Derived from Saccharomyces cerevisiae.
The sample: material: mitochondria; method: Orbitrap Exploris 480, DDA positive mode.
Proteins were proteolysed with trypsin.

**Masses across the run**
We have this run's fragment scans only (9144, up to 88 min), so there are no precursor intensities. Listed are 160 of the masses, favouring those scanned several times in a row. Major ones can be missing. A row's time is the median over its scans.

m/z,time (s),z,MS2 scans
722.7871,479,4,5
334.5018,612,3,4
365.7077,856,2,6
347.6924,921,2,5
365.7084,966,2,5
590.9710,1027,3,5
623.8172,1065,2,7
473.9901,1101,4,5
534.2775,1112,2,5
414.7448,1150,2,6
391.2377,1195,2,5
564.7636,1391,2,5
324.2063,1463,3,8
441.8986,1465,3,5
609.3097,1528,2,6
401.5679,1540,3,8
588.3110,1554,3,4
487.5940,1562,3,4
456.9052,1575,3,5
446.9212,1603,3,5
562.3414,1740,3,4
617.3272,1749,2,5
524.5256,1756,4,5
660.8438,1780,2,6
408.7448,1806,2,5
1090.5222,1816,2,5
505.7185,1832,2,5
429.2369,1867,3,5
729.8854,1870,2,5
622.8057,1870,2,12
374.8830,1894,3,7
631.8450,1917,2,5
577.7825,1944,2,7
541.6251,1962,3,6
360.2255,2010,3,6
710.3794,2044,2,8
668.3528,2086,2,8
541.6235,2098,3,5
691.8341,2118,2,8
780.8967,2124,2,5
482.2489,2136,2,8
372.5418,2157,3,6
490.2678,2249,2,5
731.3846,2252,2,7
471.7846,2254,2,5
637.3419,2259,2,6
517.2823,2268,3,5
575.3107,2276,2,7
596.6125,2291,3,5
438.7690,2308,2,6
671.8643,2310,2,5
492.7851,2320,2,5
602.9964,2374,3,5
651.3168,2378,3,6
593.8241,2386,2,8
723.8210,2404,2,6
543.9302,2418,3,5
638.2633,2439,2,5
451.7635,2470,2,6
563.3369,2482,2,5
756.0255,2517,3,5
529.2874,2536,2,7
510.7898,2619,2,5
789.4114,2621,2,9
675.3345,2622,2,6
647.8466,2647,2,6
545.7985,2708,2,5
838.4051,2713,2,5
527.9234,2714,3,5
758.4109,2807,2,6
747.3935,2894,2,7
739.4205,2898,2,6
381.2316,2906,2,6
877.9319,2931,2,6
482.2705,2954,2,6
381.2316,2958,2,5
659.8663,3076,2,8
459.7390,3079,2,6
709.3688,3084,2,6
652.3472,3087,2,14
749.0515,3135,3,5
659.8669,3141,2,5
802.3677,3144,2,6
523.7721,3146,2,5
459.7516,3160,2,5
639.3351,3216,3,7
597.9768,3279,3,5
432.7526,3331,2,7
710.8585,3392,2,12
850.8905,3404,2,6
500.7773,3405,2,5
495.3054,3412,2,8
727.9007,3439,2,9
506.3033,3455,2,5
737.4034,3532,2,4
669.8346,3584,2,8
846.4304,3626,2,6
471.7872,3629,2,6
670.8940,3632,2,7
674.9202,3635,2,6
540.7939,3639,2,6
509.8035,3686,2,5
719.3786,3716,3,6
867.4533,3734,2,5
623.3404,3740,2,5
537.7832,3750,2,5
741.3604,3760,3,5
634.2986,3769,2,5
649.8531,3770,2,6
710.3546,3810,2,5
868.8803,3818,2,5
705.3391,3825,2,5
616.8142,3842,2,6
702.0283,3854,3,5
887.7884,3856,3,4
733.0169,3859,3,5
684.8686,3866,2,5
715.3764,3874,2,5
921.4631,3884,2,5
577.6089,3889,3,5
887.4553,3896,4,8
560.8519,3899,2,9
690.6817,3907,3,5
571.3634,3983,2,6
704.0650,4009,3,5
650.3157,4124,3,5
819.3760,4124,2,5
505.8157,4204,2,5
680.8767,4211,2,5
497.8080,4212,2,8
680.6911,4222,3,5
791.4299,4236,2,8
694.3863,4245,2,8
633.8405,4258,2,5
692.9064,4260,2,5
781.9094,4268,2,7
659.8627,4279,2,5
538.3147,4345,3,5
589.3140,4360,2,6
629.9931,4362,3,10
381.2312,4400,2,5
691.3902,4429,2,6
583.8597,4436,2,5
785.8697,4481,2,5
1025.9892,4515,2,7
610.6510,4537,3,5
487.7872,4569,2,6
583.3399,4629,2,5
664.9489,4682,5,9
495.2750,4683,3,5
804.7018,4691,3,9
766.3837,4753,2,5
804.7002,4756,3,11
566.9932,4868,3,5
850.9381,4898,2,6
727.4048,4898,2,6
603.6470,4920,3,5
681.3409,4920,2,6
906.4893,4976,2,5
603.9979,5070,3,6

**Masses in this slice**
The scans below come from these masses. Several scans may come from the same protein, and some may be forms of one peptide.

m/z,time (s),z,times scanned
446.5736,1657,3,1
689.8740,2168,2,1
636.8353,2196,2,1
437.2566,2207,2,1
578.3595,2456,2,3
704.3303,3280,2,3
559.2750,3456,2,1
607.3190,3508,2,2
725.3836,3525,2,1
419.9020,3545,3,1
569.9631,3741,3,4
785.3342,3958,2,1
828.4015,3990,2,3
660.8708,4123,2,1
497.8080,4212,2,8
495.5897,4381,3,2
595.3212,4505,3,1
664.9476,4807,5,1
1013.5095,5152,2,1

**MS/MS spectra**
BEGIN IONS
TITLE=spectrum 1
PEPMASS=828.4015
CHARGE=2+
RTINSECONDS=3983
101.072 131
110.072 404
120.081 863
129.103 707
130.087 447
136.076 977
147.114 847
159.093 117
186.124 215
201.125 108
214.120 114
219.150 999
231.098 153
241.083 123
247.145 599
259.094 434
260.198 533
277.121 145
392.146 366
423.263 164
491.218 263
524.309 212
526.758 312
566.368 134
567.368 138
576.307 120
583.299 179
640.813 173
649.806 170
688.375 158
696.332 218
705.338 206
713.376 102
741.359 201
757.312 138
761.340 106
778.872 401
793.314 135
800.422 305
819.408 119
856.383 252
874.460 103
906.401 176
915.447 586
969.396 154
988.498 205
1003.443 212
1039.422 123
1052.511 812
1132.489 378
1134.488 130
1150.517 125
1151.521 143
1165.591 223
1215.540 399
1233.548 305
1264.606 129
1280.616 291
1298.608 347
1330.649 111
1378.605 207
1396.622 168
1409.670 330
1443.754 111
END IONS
Fragment matches: [(147.11, "y1"), (260.20, "y2"), (423.26, "y3"), (524.31, "y4"), (800.42, "y6"), (915.45, "y7"), (1052.51, "y8"), (526.76, "y8^2"), (1165.59, "y9"), (583.30, "y9^2"), (1280.62, "y10"), (640.81, "y10^2"), (1409.67, "y11"), (705.34, "y11^2"), (778.87, "y12^2"), (247.15, "b2"), (491.22, "b4"), (741.36, "b6"), (856.38, "b7"), (1003.44, "b8"), (1132.49, "b9"), (1233.55, "b10"), (1396.62, "b11"), (129.10, "y1-H2O"), (130.09, "y1-NH3"), (696.33, "y11-H2O^2"), (1215.54, "b10-H2O"), (1378.61, "b11-H2O"), (219.15, "a2"), (819.41, "precursor-H2O^2"), (231.10, "int. ET"), (277.12, "int. FE"), (392.15, "int. FED"), (110.07, "imm H"), (120.08, "imm F"), (136.08, "imm Y")]
Putative peptide: VFEDLHDFETYLK
Confidence: high, 99%
Protein: Respiratory growth induced protein 2 (RGI2, P40188)
Likely interfering peptide: NVLDNLNWSVVNNR/2 at m/z 828.93, with b2 214.12, y6 688.38, y7 874.46, y8 988.50, y11 1330.65

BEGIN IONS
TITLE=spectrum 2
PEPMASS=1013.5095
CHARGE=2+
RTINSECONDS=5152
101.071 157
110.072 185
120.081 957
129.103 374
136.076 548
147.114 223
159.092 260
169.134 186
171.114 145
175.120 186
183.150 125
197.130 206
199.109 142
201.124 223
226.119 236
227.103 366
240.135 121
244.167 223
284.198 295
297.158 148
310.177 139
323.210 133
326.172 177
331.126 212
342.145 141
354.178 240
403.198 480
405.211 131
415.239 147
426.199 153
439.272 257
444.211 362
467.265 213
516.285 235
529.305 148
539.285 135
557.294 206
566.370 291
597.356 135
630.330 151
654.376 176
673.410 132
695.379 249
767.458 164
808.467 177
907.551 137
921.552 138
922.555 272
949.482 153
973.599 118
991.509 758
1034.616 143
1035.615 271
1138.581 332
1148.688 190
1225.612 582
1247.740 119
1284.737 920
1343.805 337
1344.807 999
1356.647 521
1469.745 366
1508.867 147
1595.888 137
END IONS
Fragment matches: [(175.12, "y1"), (991.51, "y8"), (1138.58, "y9"), (1225.61, "y10"), (1356.65, "y11"), (1469.75, "y12"), (201.12, "b2"), (444.21, "b5"), (557.29, "b6"), (240.14, "b3-H2O"), (426.20, "b5-H2O"), (539.29, "b6-H2O"), (331.13, "int. SGAD"), (101.07, "imm Q"), (120.08, "imm F")]
Putative peptide: LSGADILMSFPLQMAFER
Confidence: fairly high, 90%
Protein: Glutathione S-transferase 1 (GTT1, P40582)

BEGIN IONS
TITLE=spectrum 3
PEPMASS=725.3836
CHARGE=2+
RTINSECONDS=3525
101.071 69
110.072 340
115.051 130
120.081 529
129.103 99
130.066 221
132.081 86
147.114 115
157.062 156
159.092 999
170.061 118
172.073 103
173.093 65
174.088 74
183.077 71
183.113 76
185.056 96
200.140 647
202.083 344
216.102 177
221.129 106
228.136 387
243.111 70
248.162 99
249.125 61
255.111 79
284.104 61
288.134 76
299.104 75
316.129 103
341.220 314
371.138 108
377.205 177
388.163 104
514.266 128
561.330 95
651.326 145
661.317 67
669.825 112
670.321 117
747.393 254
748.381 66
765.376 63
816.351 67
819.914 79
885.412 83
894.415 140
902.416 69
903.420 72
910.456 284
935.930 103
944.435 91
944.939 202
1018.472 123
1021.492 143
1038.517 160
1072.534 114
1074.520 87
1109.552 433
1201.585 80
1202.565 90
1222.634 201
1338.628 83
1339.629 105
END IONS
Fragment matches: [(147.11, "y1"), (248.16, "y2"), (377.21, "y3"), (561.33, "y5"), (747.39, "y7"), (910.46, "y8"), (1038.52, "y9"), (1109.55, "y10"), (1222.63, "y11"), (228.14, "b2"), (341.22, "b3"), (129.10, "y1-H2O"), (1021.49, "y9-NH3"), (200.14, "a2"), (101.07, "imm Q")]
Putative peptide: NLLAQYGEALETK
Confidence: high, 99%
Protein: MIOREX complex component 12 (MRX12, P47084)

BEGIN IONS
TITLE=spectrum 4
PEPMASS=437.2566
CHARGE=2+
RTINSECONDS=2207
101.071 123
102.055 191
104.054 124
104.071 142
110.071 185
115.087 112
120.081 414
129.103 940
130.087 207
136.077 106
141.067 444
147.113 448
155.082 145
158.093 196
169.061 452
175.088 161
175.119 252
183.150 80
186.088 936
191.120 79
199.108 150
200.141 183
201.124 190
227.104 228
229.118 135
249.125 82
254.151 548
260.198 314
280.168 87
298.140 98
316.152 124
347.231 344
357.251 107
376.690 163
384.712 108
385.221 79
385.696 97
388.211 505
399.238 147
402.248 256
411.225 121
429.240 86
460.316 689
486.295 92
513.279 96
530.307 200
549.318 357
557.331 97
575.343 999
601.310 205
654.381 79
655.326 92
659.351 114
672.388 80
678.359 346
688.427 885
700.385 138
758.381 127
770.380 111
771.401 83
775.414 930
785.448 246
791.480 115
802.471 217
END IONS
Fragment matches: [(147.11, "y1"), (260.20, "y2"), (347.23, "y3"), (460.32, "y4"), (575.34, "y5"), (688.43, "y6"), (802.47, "y7"), (186.09, "b2"), (129.10, "y1-H2O"), (130.09, "y1-NH3"), (557.33, "y5-H2O"), (785.45, "y7-NH3"), (169.06, "b2-NH3"), (158.09, "a2"), (298.14, "int. DLS-H2O"), (316.15, "int. DLS"), (429.24, "int. IDLS")]
Putative peptide: ANIDLSLK
Confidence: high, 99%
Protein: MIOREX complex component 12 (MRX12, P47084)

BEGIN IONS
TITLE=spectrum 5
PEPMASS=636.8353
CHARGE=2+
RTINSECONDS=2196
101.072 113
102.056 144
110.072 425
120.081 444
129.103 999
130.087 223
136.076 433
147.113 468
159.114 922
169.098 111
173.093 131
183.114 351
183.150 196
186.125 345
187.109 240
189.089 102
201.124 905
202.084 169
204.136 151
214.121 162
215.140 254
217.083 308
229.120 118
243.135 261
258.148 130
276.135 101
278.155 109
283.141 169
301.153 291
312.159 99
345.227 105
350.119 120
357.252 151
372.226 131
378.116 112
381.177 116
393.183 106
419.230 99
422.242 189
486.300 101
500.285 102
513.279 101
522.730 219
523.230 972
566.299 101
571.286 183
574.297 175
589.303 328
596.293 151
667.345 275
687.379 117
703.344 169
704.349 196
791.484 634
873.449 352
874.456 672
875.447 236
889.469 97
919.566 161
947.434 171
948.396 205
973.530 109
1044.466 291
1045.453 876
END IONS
Fragment matches: [(147.11, "y1"), (278.16, "y2"), (393.18, "y3"), (589.30, "y5"), (703.34, "y6"), (873.45, "y8"), (187.11, "b2"), (301.15, "b3"), (129.10, "y1-H2O"), (130.09, "y1-NH3"), (571.29, "y5-H2O"), (169.10, "b2-H2O"), (283.14, "b3-H2O"), (667.35, "b7-NH3"), (159.11, "a2"), (312.16, "int. PVD")]
Putative peptide: VSNVGLNPVDMK
Confidence: high, 99%
Protein: Protein AST1 (AST1, P35183)

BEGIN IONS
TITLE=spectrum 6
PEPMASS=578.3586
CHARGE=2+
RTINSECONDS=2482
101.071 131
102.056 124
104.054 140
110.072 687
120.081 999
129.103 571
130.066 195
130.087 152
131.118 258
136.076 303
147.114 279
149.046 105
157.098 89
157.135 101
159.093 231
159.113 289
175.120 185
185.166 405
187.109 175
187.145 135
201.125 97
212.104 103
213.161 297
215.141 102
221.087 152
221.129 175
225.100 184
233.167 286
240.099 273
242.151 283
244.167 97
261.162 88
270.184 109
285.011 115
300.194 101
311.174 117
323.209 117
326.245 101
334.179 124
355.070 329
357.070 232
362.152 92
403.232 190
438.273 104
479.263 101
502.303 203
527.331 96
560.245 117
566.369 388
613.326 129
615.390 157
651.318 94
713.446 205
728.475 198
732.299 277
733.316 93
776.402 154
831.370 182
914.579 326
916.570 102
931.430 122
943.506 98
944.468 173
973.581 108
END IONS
Fragment matches: [(147.11, "y1"), (403.23, "y4"), (502.30, "y5"), (615.39, "y6"), (728.48, "y7"), (914.58, "y9"), (242.15, "b2"), (129.10, "y1-H2O"), (130.09, "y1-NH3"), (201.13, "y2-NH3"), (311.17, "b3-H2O"), (101.07, "imm Q")]
Putative peptide: IQSVLIVANAK
Confidence: high, 99%
Protein: MIOREX complex component 12 (MRX12, P47084)

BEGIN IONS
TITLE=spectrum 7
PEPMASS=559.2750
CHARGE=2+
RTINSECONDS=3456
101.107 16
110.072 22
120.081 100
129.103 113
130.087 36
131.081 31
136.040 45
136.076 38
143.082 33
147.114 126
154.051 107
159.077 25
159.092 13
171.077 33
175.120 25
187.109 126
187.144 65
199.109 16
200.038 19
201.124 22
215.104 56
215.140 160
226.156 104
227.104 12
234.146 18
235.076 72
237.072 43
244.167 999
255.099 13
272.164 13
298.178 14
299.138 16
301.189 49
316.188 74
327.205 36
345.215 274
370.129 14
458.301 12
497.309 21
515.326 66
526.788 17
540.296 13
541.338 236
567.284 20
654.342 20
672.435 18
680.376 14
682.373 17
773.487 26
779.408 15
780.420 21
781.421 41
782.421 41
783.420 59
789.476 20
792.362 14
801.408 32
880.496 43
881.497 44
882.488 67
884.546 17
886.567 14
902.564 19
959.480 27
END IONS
Fragment matches: [(175.12, "y1"), (540.30, "y4"), (654.34, "y5"), (801.41, "y6"), (959.48, "y8"), (159.08, "b2"), (299.14, "b4-H2O"), (131.08, "a2"), (120.08, "imm F")]
Putative peptide: SASAFNFAFR
Confidence: fairly high, 85%
Protein: Mitochondrial pyruvate carrier 3 (MPC3, P53311)

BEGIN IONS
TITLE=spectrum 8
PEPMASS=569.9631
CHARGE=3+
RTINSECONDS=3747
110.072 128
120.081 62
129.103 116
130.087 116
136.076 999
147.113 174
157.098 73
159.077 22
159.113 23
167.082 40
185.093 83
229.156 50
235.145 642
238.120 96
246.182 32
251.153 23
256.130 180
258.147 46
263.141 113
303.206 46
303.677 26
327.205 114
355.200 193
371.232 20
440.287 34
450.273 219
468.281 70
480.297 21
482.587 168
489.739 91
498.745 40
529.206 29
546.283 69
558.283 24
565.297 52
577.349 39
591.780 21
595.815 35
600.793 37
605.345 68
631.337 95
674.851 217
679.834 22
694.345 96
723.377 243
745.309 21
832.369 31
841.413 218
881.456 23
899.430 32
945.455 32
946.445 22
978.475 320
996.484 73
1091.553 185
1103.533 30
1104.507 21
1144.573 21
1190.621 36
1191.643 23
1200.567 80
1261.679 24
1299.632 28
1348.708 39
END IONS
Fragment matches: [(147.11, "y1"), (246.18, "y2"), (303.21, "y3"), (450.27, "y4"), (565.30, "y5"), (694.35, "y6"), (841.41, "y7"), (978.48, "y8"), (489.74, "y8^2"), (1091.55, "y9"), (546.28, "y9^2"), (1190.62, "y10"), (595.82, "y10^2"), (1261.68, "y11"), (631.34, "y11^2"), (1348.71, "y12"), (674.85, "y12^2"), (723.38, "y13^2"), (482.59, "y13^3"), (263.14, "b2"), (129.10, "y1-H2O"), (130.09, "y1-NH3"), (229.16, "y2-NH3"), (235.15, "a2"), (157.10, "int. GV"), (159.08, "int. SA"), (167.08, "int. PS-H2O"), (185.09, "int. PS"), (238.12, "int. PSA-H2O"), (251.15, "int. LH"), (256.13, "int. PSA"), (258.15, "int. SAV"), (355.20, "int. PSAV"), (371.23, "int. SAVL"), (468.28, "int. PSAVL"), (529.21, "int. HFED"), (605.35, "int. PSAVLH"), (110.07, "imm H"), (120.08, "imm F"), (136.08, "imm Y")]
Putative peptide: VYPSAVLHFEDFGVK
Confidence: high, 99%
Protein: NAD-dependent malic enzyme, mitochondrial (MAE1, P36013)

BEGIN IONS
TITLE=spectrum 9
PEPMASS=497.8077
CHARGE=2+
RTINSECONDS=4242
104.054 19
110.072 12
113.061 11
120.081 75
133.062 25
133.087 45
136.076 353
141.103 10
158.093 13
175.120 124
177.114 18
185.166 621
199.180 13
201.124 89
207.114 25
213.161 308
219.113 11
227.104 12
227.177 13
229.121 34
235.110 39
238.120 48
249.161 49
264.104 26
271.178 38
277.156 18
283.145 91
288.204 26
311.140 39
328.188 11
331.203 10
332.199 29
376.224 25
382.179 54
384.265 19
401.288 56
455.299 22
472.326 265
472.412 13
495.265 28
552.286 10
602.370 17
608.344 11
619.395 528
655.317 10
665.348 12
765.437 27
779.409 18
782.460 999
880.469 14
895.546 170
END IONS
Fragment matches: [(175.12, "y1"), (288.20, "y2"), (401.29, "y3"), (472.33, "y4"), (619.40, "y5"), (782.46, "y6"), (895.55, "y7"), (213.16, "b2"), (376.22, "b3"), (158.09, "y1-NH3"), (271.18, "y2-NH3"), (384.27, "y3-NH3"), (455.30, "y4-NH3"), (602.37, "y5-NH3"), (765.44, "y6-NH3"), (185.17, "a2"), (199.18, "int. LI-CO"), (219.11, "int. FA"), (227.18, "int. LI"), (249.16, "int. LY-CO"), (277.16, "int. LY"), (283.15, "int. YF-CO"), (311.14, "int. YF"), (332.20, "int. FAL"), (382.18, "int. YFA"), (495.27, "int. LYFA"), (120.08, "imm F"), (136.08, "imm Y")]
Putative peptide: VLYFALIR
Confidence: high, 99%
Protein: NAD-dependent malic enzyme, mitochondrial (MAE1, P36013)

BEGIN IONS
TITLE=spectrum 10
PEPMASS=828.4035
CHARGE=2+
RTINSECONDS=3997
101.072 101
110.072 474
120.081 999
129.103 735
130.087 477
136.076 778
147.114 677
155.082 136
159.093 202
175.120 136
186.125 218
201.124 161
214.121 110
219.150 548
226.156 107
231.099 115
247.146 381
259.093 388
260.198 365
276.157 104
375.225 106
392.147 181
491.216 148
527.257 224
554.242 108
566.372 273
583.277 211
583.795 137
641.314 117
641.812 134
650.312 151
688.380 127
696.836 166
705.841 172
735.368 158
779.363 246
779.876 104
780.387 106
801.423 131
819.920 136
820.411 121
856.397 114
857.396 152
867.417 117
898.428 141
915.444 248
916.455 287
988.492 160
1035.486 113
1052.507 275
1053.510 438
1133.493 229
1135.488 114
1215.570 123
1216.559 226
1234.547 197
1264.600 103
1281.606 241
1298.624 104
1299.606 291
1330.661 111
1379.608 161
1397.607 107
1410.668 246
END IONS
The same precursor as scan 1 and at about the same time. The peaks in common include scan 1's b2, b4, y1, y2, y7 and y8.
Fragment matches: [(147.11, "y1"), (260.20, "y2"), (915.44, "y7"), (1052.51, "y8"), (247.15, "b2"), (491.22, "b4"), (129.10, "y1-H2O"), (130.09, "y1-NH3"), (898.43, "y7-NH3"), (1035.49, "y8-NH3"), (219.15, "a2"), (392.15, "int. FED"), (110.07, "imm H"), (120.08, "imm F"), (136.08, "imm Y"), (916.46, "y7 13C")]
Putative peptide: VFEDLHDFETYLK
Confidence: high, 99%
Protein: Respiratory growth induced protein 2 (RGI2, P40188)

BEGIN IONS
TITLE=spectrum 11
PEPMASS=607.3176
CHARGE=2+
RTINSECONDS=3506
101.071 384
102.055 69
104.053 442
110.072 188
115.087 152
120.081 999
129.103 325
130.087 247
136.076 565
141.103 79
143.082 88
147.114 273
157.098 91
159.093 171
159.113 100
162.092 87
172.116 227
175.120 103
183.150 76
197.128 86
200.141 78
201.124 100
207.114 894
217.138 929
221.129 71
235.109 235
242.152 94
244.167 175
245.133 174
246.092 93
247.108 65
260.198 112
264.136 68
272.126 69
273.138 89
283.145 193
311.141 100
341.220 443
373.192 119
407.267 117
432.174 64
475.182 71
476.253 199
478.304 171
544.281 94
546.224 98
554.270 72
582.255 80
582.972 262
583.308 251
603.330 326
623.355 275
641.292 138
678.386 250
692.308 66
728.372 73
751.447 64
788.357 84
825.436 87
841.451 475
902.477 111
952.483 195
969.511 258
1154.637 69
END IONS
Fragment matches: [(147.11, "y1"), (260.20, "y2"), (407.27, "y3"), (478.30, "y4"), (678.39, "y6"), (841.45, "y7"), (969.51, "y8"), (245.13, "b2"), (373.19, "b3"), (129.10, "y1-H2O"), (130.09, "y1-NH3"), (952.48, "y8-NH3"), (476.25, "y8-H2O^2"), (217.14, "a2"), (207.11, "int. YA-CO"), (235.11, "int. YA"), (242.15, "int. LQ"), (272.13, "int. AEA"), (101.07, "imm Q"), (102.06, "imm E"), (104.05, "imm M"), (120.08, "imm F"), (136.08, "imm Y")]
Putative peptide: MLQYAEAFIK
Confidence: high, 99%
Protein: MIOREX complex component 12 (MRX12, P47084)

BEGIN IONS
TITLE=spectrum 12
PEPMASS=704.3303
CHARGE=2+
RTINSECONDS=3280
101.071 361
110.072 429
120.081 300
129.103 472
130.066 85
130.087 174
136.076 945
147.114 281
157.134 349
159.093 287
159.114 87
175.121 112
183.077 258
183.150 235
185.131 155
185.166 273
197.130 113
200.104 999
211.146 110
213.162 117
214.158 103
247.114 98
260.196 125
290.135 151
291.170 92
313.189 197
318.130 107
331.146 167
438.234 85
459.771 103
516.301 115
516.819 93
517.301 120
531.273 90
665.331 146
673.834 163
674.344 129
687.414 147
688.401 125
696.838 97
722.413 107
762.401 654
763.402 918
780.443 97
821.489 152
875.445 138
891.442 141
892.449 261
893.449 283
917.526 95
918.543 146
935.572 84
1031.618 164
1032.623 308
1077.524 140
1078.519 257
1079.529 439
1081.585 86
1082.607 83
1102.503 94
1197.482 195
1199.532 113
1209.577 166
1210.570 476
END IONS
Fragment matches: [(247.11, "y2"), (762.40, "y6"), (891.44, "y7"), (1077.52, "y8"), (200.10, "b2"), (331.15, "b3"), (183.08, "b2-NH3"), (101.07, "imm Q"), (136.08, "imm Y"), (159.09, "imm W")]
Putative peptide: AQMWEPVYRPM
Confidence: high, 99%
Protein: NAD-dependent malic enzyme, mitochondrial (MAE1, P36013)

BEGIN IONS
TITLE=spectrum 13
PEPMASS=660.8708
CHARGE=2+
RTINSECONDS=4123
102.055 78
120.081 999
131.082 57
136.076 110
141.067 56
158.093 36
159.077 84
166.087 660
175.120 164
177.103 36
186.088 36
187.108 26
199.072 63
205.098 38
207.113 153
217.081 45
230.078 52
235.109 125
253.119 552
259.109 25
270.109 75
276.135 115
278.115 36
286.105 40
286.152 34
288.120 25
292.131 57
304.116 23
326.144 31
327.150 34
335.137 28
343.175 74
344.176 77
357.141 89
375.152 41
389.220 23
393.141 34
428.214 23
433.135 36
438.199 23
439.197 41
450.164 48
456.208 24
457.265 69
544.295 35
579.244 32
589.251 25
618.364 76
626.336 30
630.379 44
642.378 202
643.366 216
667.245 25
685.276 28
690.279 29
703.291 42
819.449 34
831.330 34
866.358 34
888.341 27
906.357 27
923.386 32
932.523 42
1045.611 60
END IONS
Fragment matches: [(618.36, "y5"), (932.52, "y8"), (1045.61, "y9"), (276.14, "b2"), (389.22, "b3"), (259.11, "b2-NH3"), (120.08, "imm F")]
Putative peptide: FQLLNSPLFNK
Confidence: very low, 30%
Protein: NAD-dependent malic enzyme, mitochondrial (MAE1, P36013), if the peptide is right

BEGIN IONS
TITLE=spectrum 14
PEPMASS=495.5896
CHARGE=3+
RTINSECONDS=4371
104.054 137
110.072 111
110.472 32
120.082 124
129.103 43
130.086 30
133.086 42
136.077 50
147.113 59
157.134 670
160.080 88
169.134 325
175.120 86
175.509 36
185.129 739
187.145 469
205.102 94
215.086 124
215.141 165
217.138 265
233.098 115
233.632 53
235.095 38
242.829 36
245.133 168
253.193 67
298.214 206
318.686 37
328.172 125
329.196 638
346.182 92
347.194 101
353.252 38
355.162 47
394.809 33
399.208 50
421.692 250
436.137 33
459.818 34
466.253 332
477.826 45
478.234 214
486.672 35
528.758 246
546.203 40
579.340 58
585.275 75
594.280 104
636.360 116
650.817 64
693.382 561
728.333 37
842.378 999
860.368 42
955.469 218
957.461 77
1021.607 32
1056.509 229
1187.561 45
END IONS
Fragment matches: [(175.12, "y1"), (329.20, "y3"), (466.25, "y4"), (233.63, "y4^2"), (579.34, "y5"), (636.36, "y6"), (318.69, "y6^2"), (693.38, "y7"), (347.19, "y7^2"), (842.38, "y8"), (421.69, "y8^2"), (955.47, "y9"), (478.23, "y9^2"), (1056.51, "y10"), (528.76, "y10^2"), (1187.56, "y11"), (594.28, "y11^2"), (650.82, "y12^2"), (185.13, "b2"), (298.21, "b3"), (585.28, "y11-H2O^2"), (157.13, "a2"), (187.15, "int. TL-CO"), (205.10, "int. MT-CO"), (215.09, "int. MT-H2O"), (215.14, "int. TL"), (217.14, "int. LM-CO"), (233.10, "int. MT"), (245.13, "int. LM"), (328.17, "int. LMT-H2O"), (346.18, "int. LMT"), (104.05, "imm M"), (110.07, "imm H")]
Putative peptide: LALMTLC[Methylthio]GGIHPGR
Confidence: high, 99%
Protein: NAD-dependent malic enzyme, mitochondrial (MAE1, P36013)

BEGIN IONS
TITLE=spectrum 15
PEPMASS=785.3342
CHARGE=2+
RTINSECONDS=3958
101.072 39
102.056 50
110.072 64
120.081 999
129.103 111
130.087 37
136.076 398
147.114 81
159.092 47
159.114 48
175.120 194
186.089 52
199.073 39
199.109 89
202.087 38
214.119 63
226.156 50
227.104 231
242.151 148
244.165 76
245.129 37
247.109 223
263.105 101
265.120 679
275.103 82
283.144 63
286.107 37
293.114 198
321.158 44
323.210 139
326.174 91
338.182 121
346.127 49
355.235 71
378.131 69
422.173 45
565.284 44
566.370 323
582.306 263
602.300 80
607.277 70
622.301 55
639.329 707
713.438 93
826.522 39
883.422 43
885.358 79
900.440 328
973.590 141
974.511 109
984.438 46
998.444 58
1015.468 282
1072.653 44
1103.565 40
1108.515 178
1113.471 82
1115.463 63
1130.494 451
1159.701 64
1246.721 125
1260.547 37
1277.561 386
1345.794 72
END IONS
Fragment matches: [(175.12, "y1"), (338.18, "y2"), (582.31, "y4"), (639.33, "y5"), (900.44, "y7"), (1015.47, "y8"), (1130.49, "y9"), (1277.56, "y10"), (293.11, "b2"), (321.16, "y2-NH3"), (565.28, "y4-NH3"), (622.30, "y5-NH3"), (883.42, "y7-NH3"), (998.44, "y8-NH3"), (1113.47, "y9-NH3"), (1260.55, "y10-NH3"), (275.10, "b2-H2O"), (422.17, "b3-H2O"), (102.06, "a1"), (265.12, "a2"), (245.13, "int. PF"), (263.11, "int. FD"), (378.13, "int. FDD"), (120.08, "imm F"), (136.08, "imm Y")]
Putative peptide: EYFDDNFGPFYR
Confidence: high, 99%
Protein: NPC intracellular sterol transporter 1-related protein 1 (NCR1, Q12200)

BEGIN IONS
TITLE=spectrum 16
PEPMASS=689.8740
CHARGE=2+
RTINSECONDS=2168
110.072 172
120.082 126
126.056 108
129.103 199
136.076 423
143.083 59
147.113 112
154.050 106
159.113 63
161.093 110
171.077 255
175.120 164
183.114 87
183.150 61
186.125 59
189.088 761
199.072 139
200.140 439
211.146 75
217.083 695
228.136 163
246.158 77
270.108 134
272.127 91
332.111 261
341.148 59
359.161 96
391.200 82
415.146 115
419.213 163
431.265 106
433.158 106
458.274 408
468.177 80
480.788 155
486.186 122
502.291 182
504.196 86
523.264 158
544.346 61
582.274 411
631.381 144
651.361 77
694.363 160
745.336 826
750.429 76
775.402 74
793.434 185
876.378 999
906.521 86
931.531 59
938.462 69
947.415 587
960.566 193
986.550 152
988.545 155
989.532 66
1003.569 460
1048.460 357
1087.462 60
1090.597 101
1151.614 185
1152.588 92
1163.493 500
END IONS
Fragment matches: [(147.11, "y1"), (431.27, "y4"), (544.35, "y5"), (631.38, "y6"), (931.53, "y9"), (988.55, "y10"), (1151.61, "y11"), (228.14, "b2"), (391.20, "b3"), (129.10, "y1-H2O"), (200.14, "a2"), (136.08, "imm Y")]
Putative peptide: NLYGNSVSIGVQK
Confidence: fairly high, 90%
Protein: FAS1 domain-containing protein YLR001C (YLR001C, Q07895)

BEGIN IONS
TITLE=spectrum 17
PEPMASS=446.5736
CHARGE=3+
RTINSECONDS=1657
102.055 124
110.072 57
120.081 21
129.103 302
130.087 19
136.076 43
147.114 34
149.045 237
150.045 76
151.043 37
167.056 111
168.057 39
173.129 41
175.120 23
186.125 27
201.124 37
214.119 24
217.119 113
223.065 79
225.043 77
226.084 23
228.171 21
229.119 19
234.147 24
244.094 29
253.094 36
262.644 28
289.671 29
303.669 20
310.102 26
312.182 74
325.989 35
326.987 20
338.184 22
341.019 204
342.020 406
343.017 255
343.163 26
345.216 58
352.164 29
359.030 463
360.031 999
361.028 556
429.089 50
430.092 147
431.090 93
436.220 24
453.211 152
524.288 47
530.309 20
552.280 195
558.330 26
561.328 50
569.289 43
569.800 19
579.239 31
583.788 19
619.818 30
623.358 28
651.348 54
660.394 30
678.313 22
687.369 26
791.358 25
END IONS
Fragment matches: [(217.12, "y2"), (345.22, "y3"), (558.33, "y5"), (687.37, "y6"), (201.12, "b2"), (338.18, "b3"), (453.21, "b4"), (552.28, "b5"), (651.35, "b6"), (102.06, "y1-H2O"), (173.13, "a2"), (524.29, "a5"), (623.36, "a6"), (110.07, "imm H")]
Putative peptide: SLHDVVENVKPT
Confidence: high, 99%
Protein: NAD-dependent malic enzyme, mitochondrial (MAE1, P36013)

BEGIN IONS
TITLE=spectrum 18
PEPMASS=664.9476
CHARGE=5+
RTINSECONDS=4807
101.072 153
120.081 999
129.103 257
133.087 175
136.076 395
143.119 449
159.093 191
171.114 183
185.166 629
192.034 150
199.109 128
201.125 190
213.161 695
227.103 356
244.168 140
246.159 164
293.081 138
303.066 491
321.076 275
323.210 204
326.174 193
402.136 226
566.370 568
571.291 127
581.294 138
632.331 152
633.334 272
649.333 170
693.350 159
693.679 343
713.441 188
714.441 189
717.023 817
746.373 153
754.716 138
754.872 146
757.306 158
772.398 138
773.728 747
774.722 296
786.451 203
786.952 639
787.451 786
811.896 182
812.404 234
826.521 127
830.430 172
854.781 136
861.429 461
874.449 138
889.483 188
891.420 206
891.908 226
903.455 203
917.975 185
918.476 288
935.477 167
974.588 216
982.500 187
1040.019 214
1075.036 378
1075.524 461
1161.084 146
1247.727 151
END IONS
Fragment matches: [(246.16, "y2"), (632.33, "y5"), (903.46, "y8"), (571.29, "y10^2"), (754.87, "y13^2"), (811.90, "y14^2"), (861.43, "y15^2"), (917.98, "y16^2"), (693.35, "y18^3"), (1075.04, "y19^2"), (717.02, "y19^3"), (754.72, "y20^3"), (773.73, "y21^3"), (830.43, "y23^3"), (213.16, "b2"), (889.48, "b10"), (185.17, "a2"), (101.07, "imm Q"), (136.08, "imm Y"), (693.68, "y18^3 13C"), (812.40, "y14^2 13C"), (918.48, "y16^2 13C")]
Putative peptide: VLIYGAGSAGLGIADQIVNHMVTHGVDKEEAR
Confidence: fairly high, 90%
Protein: NAD-dependent malic enzyme, mitochondrial (MAE1, P36013)

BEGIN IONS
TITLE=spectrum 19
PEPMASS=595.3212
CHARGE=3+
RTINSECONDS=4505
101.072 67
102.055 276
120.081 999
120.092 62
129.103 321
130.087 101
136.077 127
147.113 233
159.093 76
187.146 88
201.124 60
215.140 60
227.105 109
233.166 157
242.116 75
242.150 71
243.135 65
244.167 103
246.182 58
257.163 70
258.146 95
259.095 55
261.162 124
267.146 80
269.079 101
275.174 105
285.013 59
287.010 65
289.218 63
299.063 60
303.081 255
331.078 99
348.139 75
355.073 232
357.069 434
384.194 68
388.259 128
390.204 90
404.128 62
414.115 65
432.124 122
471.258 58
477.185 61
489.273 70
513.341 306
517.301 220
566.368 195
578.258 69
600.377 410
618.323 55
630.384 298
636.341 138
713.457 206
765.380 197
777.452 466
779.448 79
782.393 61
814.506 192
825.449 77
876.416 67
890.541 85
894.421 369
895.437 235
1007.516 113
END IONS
Fragment matches: [(147.11, "y1"), (275.17, "y2"), (388.26, "y3"), (517.30, "y4"), (630.38, "y5"), (777.45, "y6"), (890.54, "y7"), (489.27, "b5"), (636.34, "b6"), (765.38, "b7"), (894.42, "b8"), (1007.52, "b9"), (129.10, "y1-H2O"), (130.09, "y1-NH3"), (257.16, "y2-H2O"), (258.15, "y2-NH3"), (471.26, "b5-H2O"), (618.32, "b6-H2O"), (876.42, "b8-H2O"), (390.20, "int. ELF"), (101.07, "imm Q"), (102.06, "imm E"), (120.08, "imm F")]
Putative peptide: KTATSFEELFLEIQK
Confidence: high, 99%
Protein: MIOREX complex component 12 (MRX12, P47084)

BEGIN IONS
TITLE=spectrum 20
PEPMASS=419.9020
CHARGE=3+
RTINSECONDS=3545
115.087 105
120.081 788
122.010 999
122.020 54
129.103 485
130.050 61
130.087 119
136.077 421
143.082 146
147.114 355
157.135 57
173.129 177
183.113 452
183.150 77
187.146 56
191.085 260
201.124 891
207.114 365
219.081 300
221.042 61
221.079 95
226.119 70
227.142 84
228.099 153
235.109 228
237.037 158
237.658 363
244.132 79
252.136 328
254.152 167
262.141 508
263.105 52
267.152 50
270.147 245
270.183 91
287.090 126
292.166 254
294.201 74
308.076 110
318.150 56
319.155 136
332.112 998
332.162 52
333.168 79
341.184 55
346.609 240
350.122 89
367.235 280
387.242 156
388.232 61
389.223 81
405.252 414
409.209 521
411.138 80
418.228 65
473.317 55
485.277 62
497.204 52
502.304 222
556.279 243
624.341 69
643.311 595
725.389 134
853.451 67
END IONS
Fragment matches: [(147.11, "y1"), (262.14, "y2"), (409.21, "y3"), (556.28, "y4"), (643.31, "y5"), (853.45, "y7"), (292.17, "b2"), (405.25, "b3"), (502.30, "b4"), (129.10, "y1-H2O"), (130.09, "y1-NH3"), (244.13, "y2-H2O"), (387.24, "b3-H2O"), (485.28, "b4-NH3"), (497.20, "int. SFFD"), (120.08, "imm F"), (136.08, "imm Y")]
Putative peptide: YKIPLSFFDK
Confidence: high, 99%
Protein: MIOREX complex component 12 (MRX12, P47084)

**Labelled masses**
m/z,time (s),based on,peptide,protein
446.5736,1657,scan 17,SLHDVVENVKPT,MAE1
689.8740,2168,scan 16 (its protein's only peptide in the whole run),NLYGNSVSIGVQK,YLR001C (rests on one peptide)
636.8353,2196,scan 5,VSNVGLNPVDMK,AST1
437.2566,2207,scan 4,ANIDLSLK,MRX12
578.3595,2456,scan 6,IQSVLIVANAK,MRX12
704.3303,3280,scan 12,AQMWEPVYRPM,MAE1
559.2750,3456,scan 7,SASAFNFAFR,MPC3
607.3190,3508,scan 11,MLQYAEAFIK,MRX12
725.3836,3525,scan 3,NLLAQYGEALETK,MRX12
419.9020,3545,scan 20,YKIPLSFFDK,MRX12
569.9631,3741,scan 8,VYPSAVLHFEDFGVK,MAE1
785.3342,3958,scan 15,EYFDDNFGPFYR,NCR1
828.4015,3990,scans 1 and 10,VFEDLHDFETYLK,RGI2
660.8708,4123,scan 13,FQLLNSPLFNK (only a guess),"MAE1, if the peptide is right"
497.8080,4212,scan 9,VLYFALIR,MAE1
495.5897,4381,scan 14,LALMTLC[Methylthio]GGIHPGR,MAE1
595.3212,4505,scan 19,KTATSFEELFLEIQK,MRX12
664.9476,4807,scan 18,VLIYGAGSAGLGIADQIVNHMVTHGVDKEEAR,MAE1
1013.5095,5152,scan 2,LSGADILMSFPLQMAFER,GTT1

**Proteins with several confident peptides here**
- Scans 3, 4, 6, 11, 19 and 20: 6 peptides of MIOREX complex component 12 (MRX12, P47084). These scans cover residues 216-225, 306-320, 386-395, 406-424 and 490-502 of its 519 residues.
- Scans 8, 9, 12, 14, 17 and 18: 6 peptides of NAD-dependent malic enzyme, mitochondrial (MAE1, P36013). These scans cover residues 169-176, 260-273, 321-335, 382-413, 454-465 and 645-655 of its 669 residues. Scan 13 may belong here too.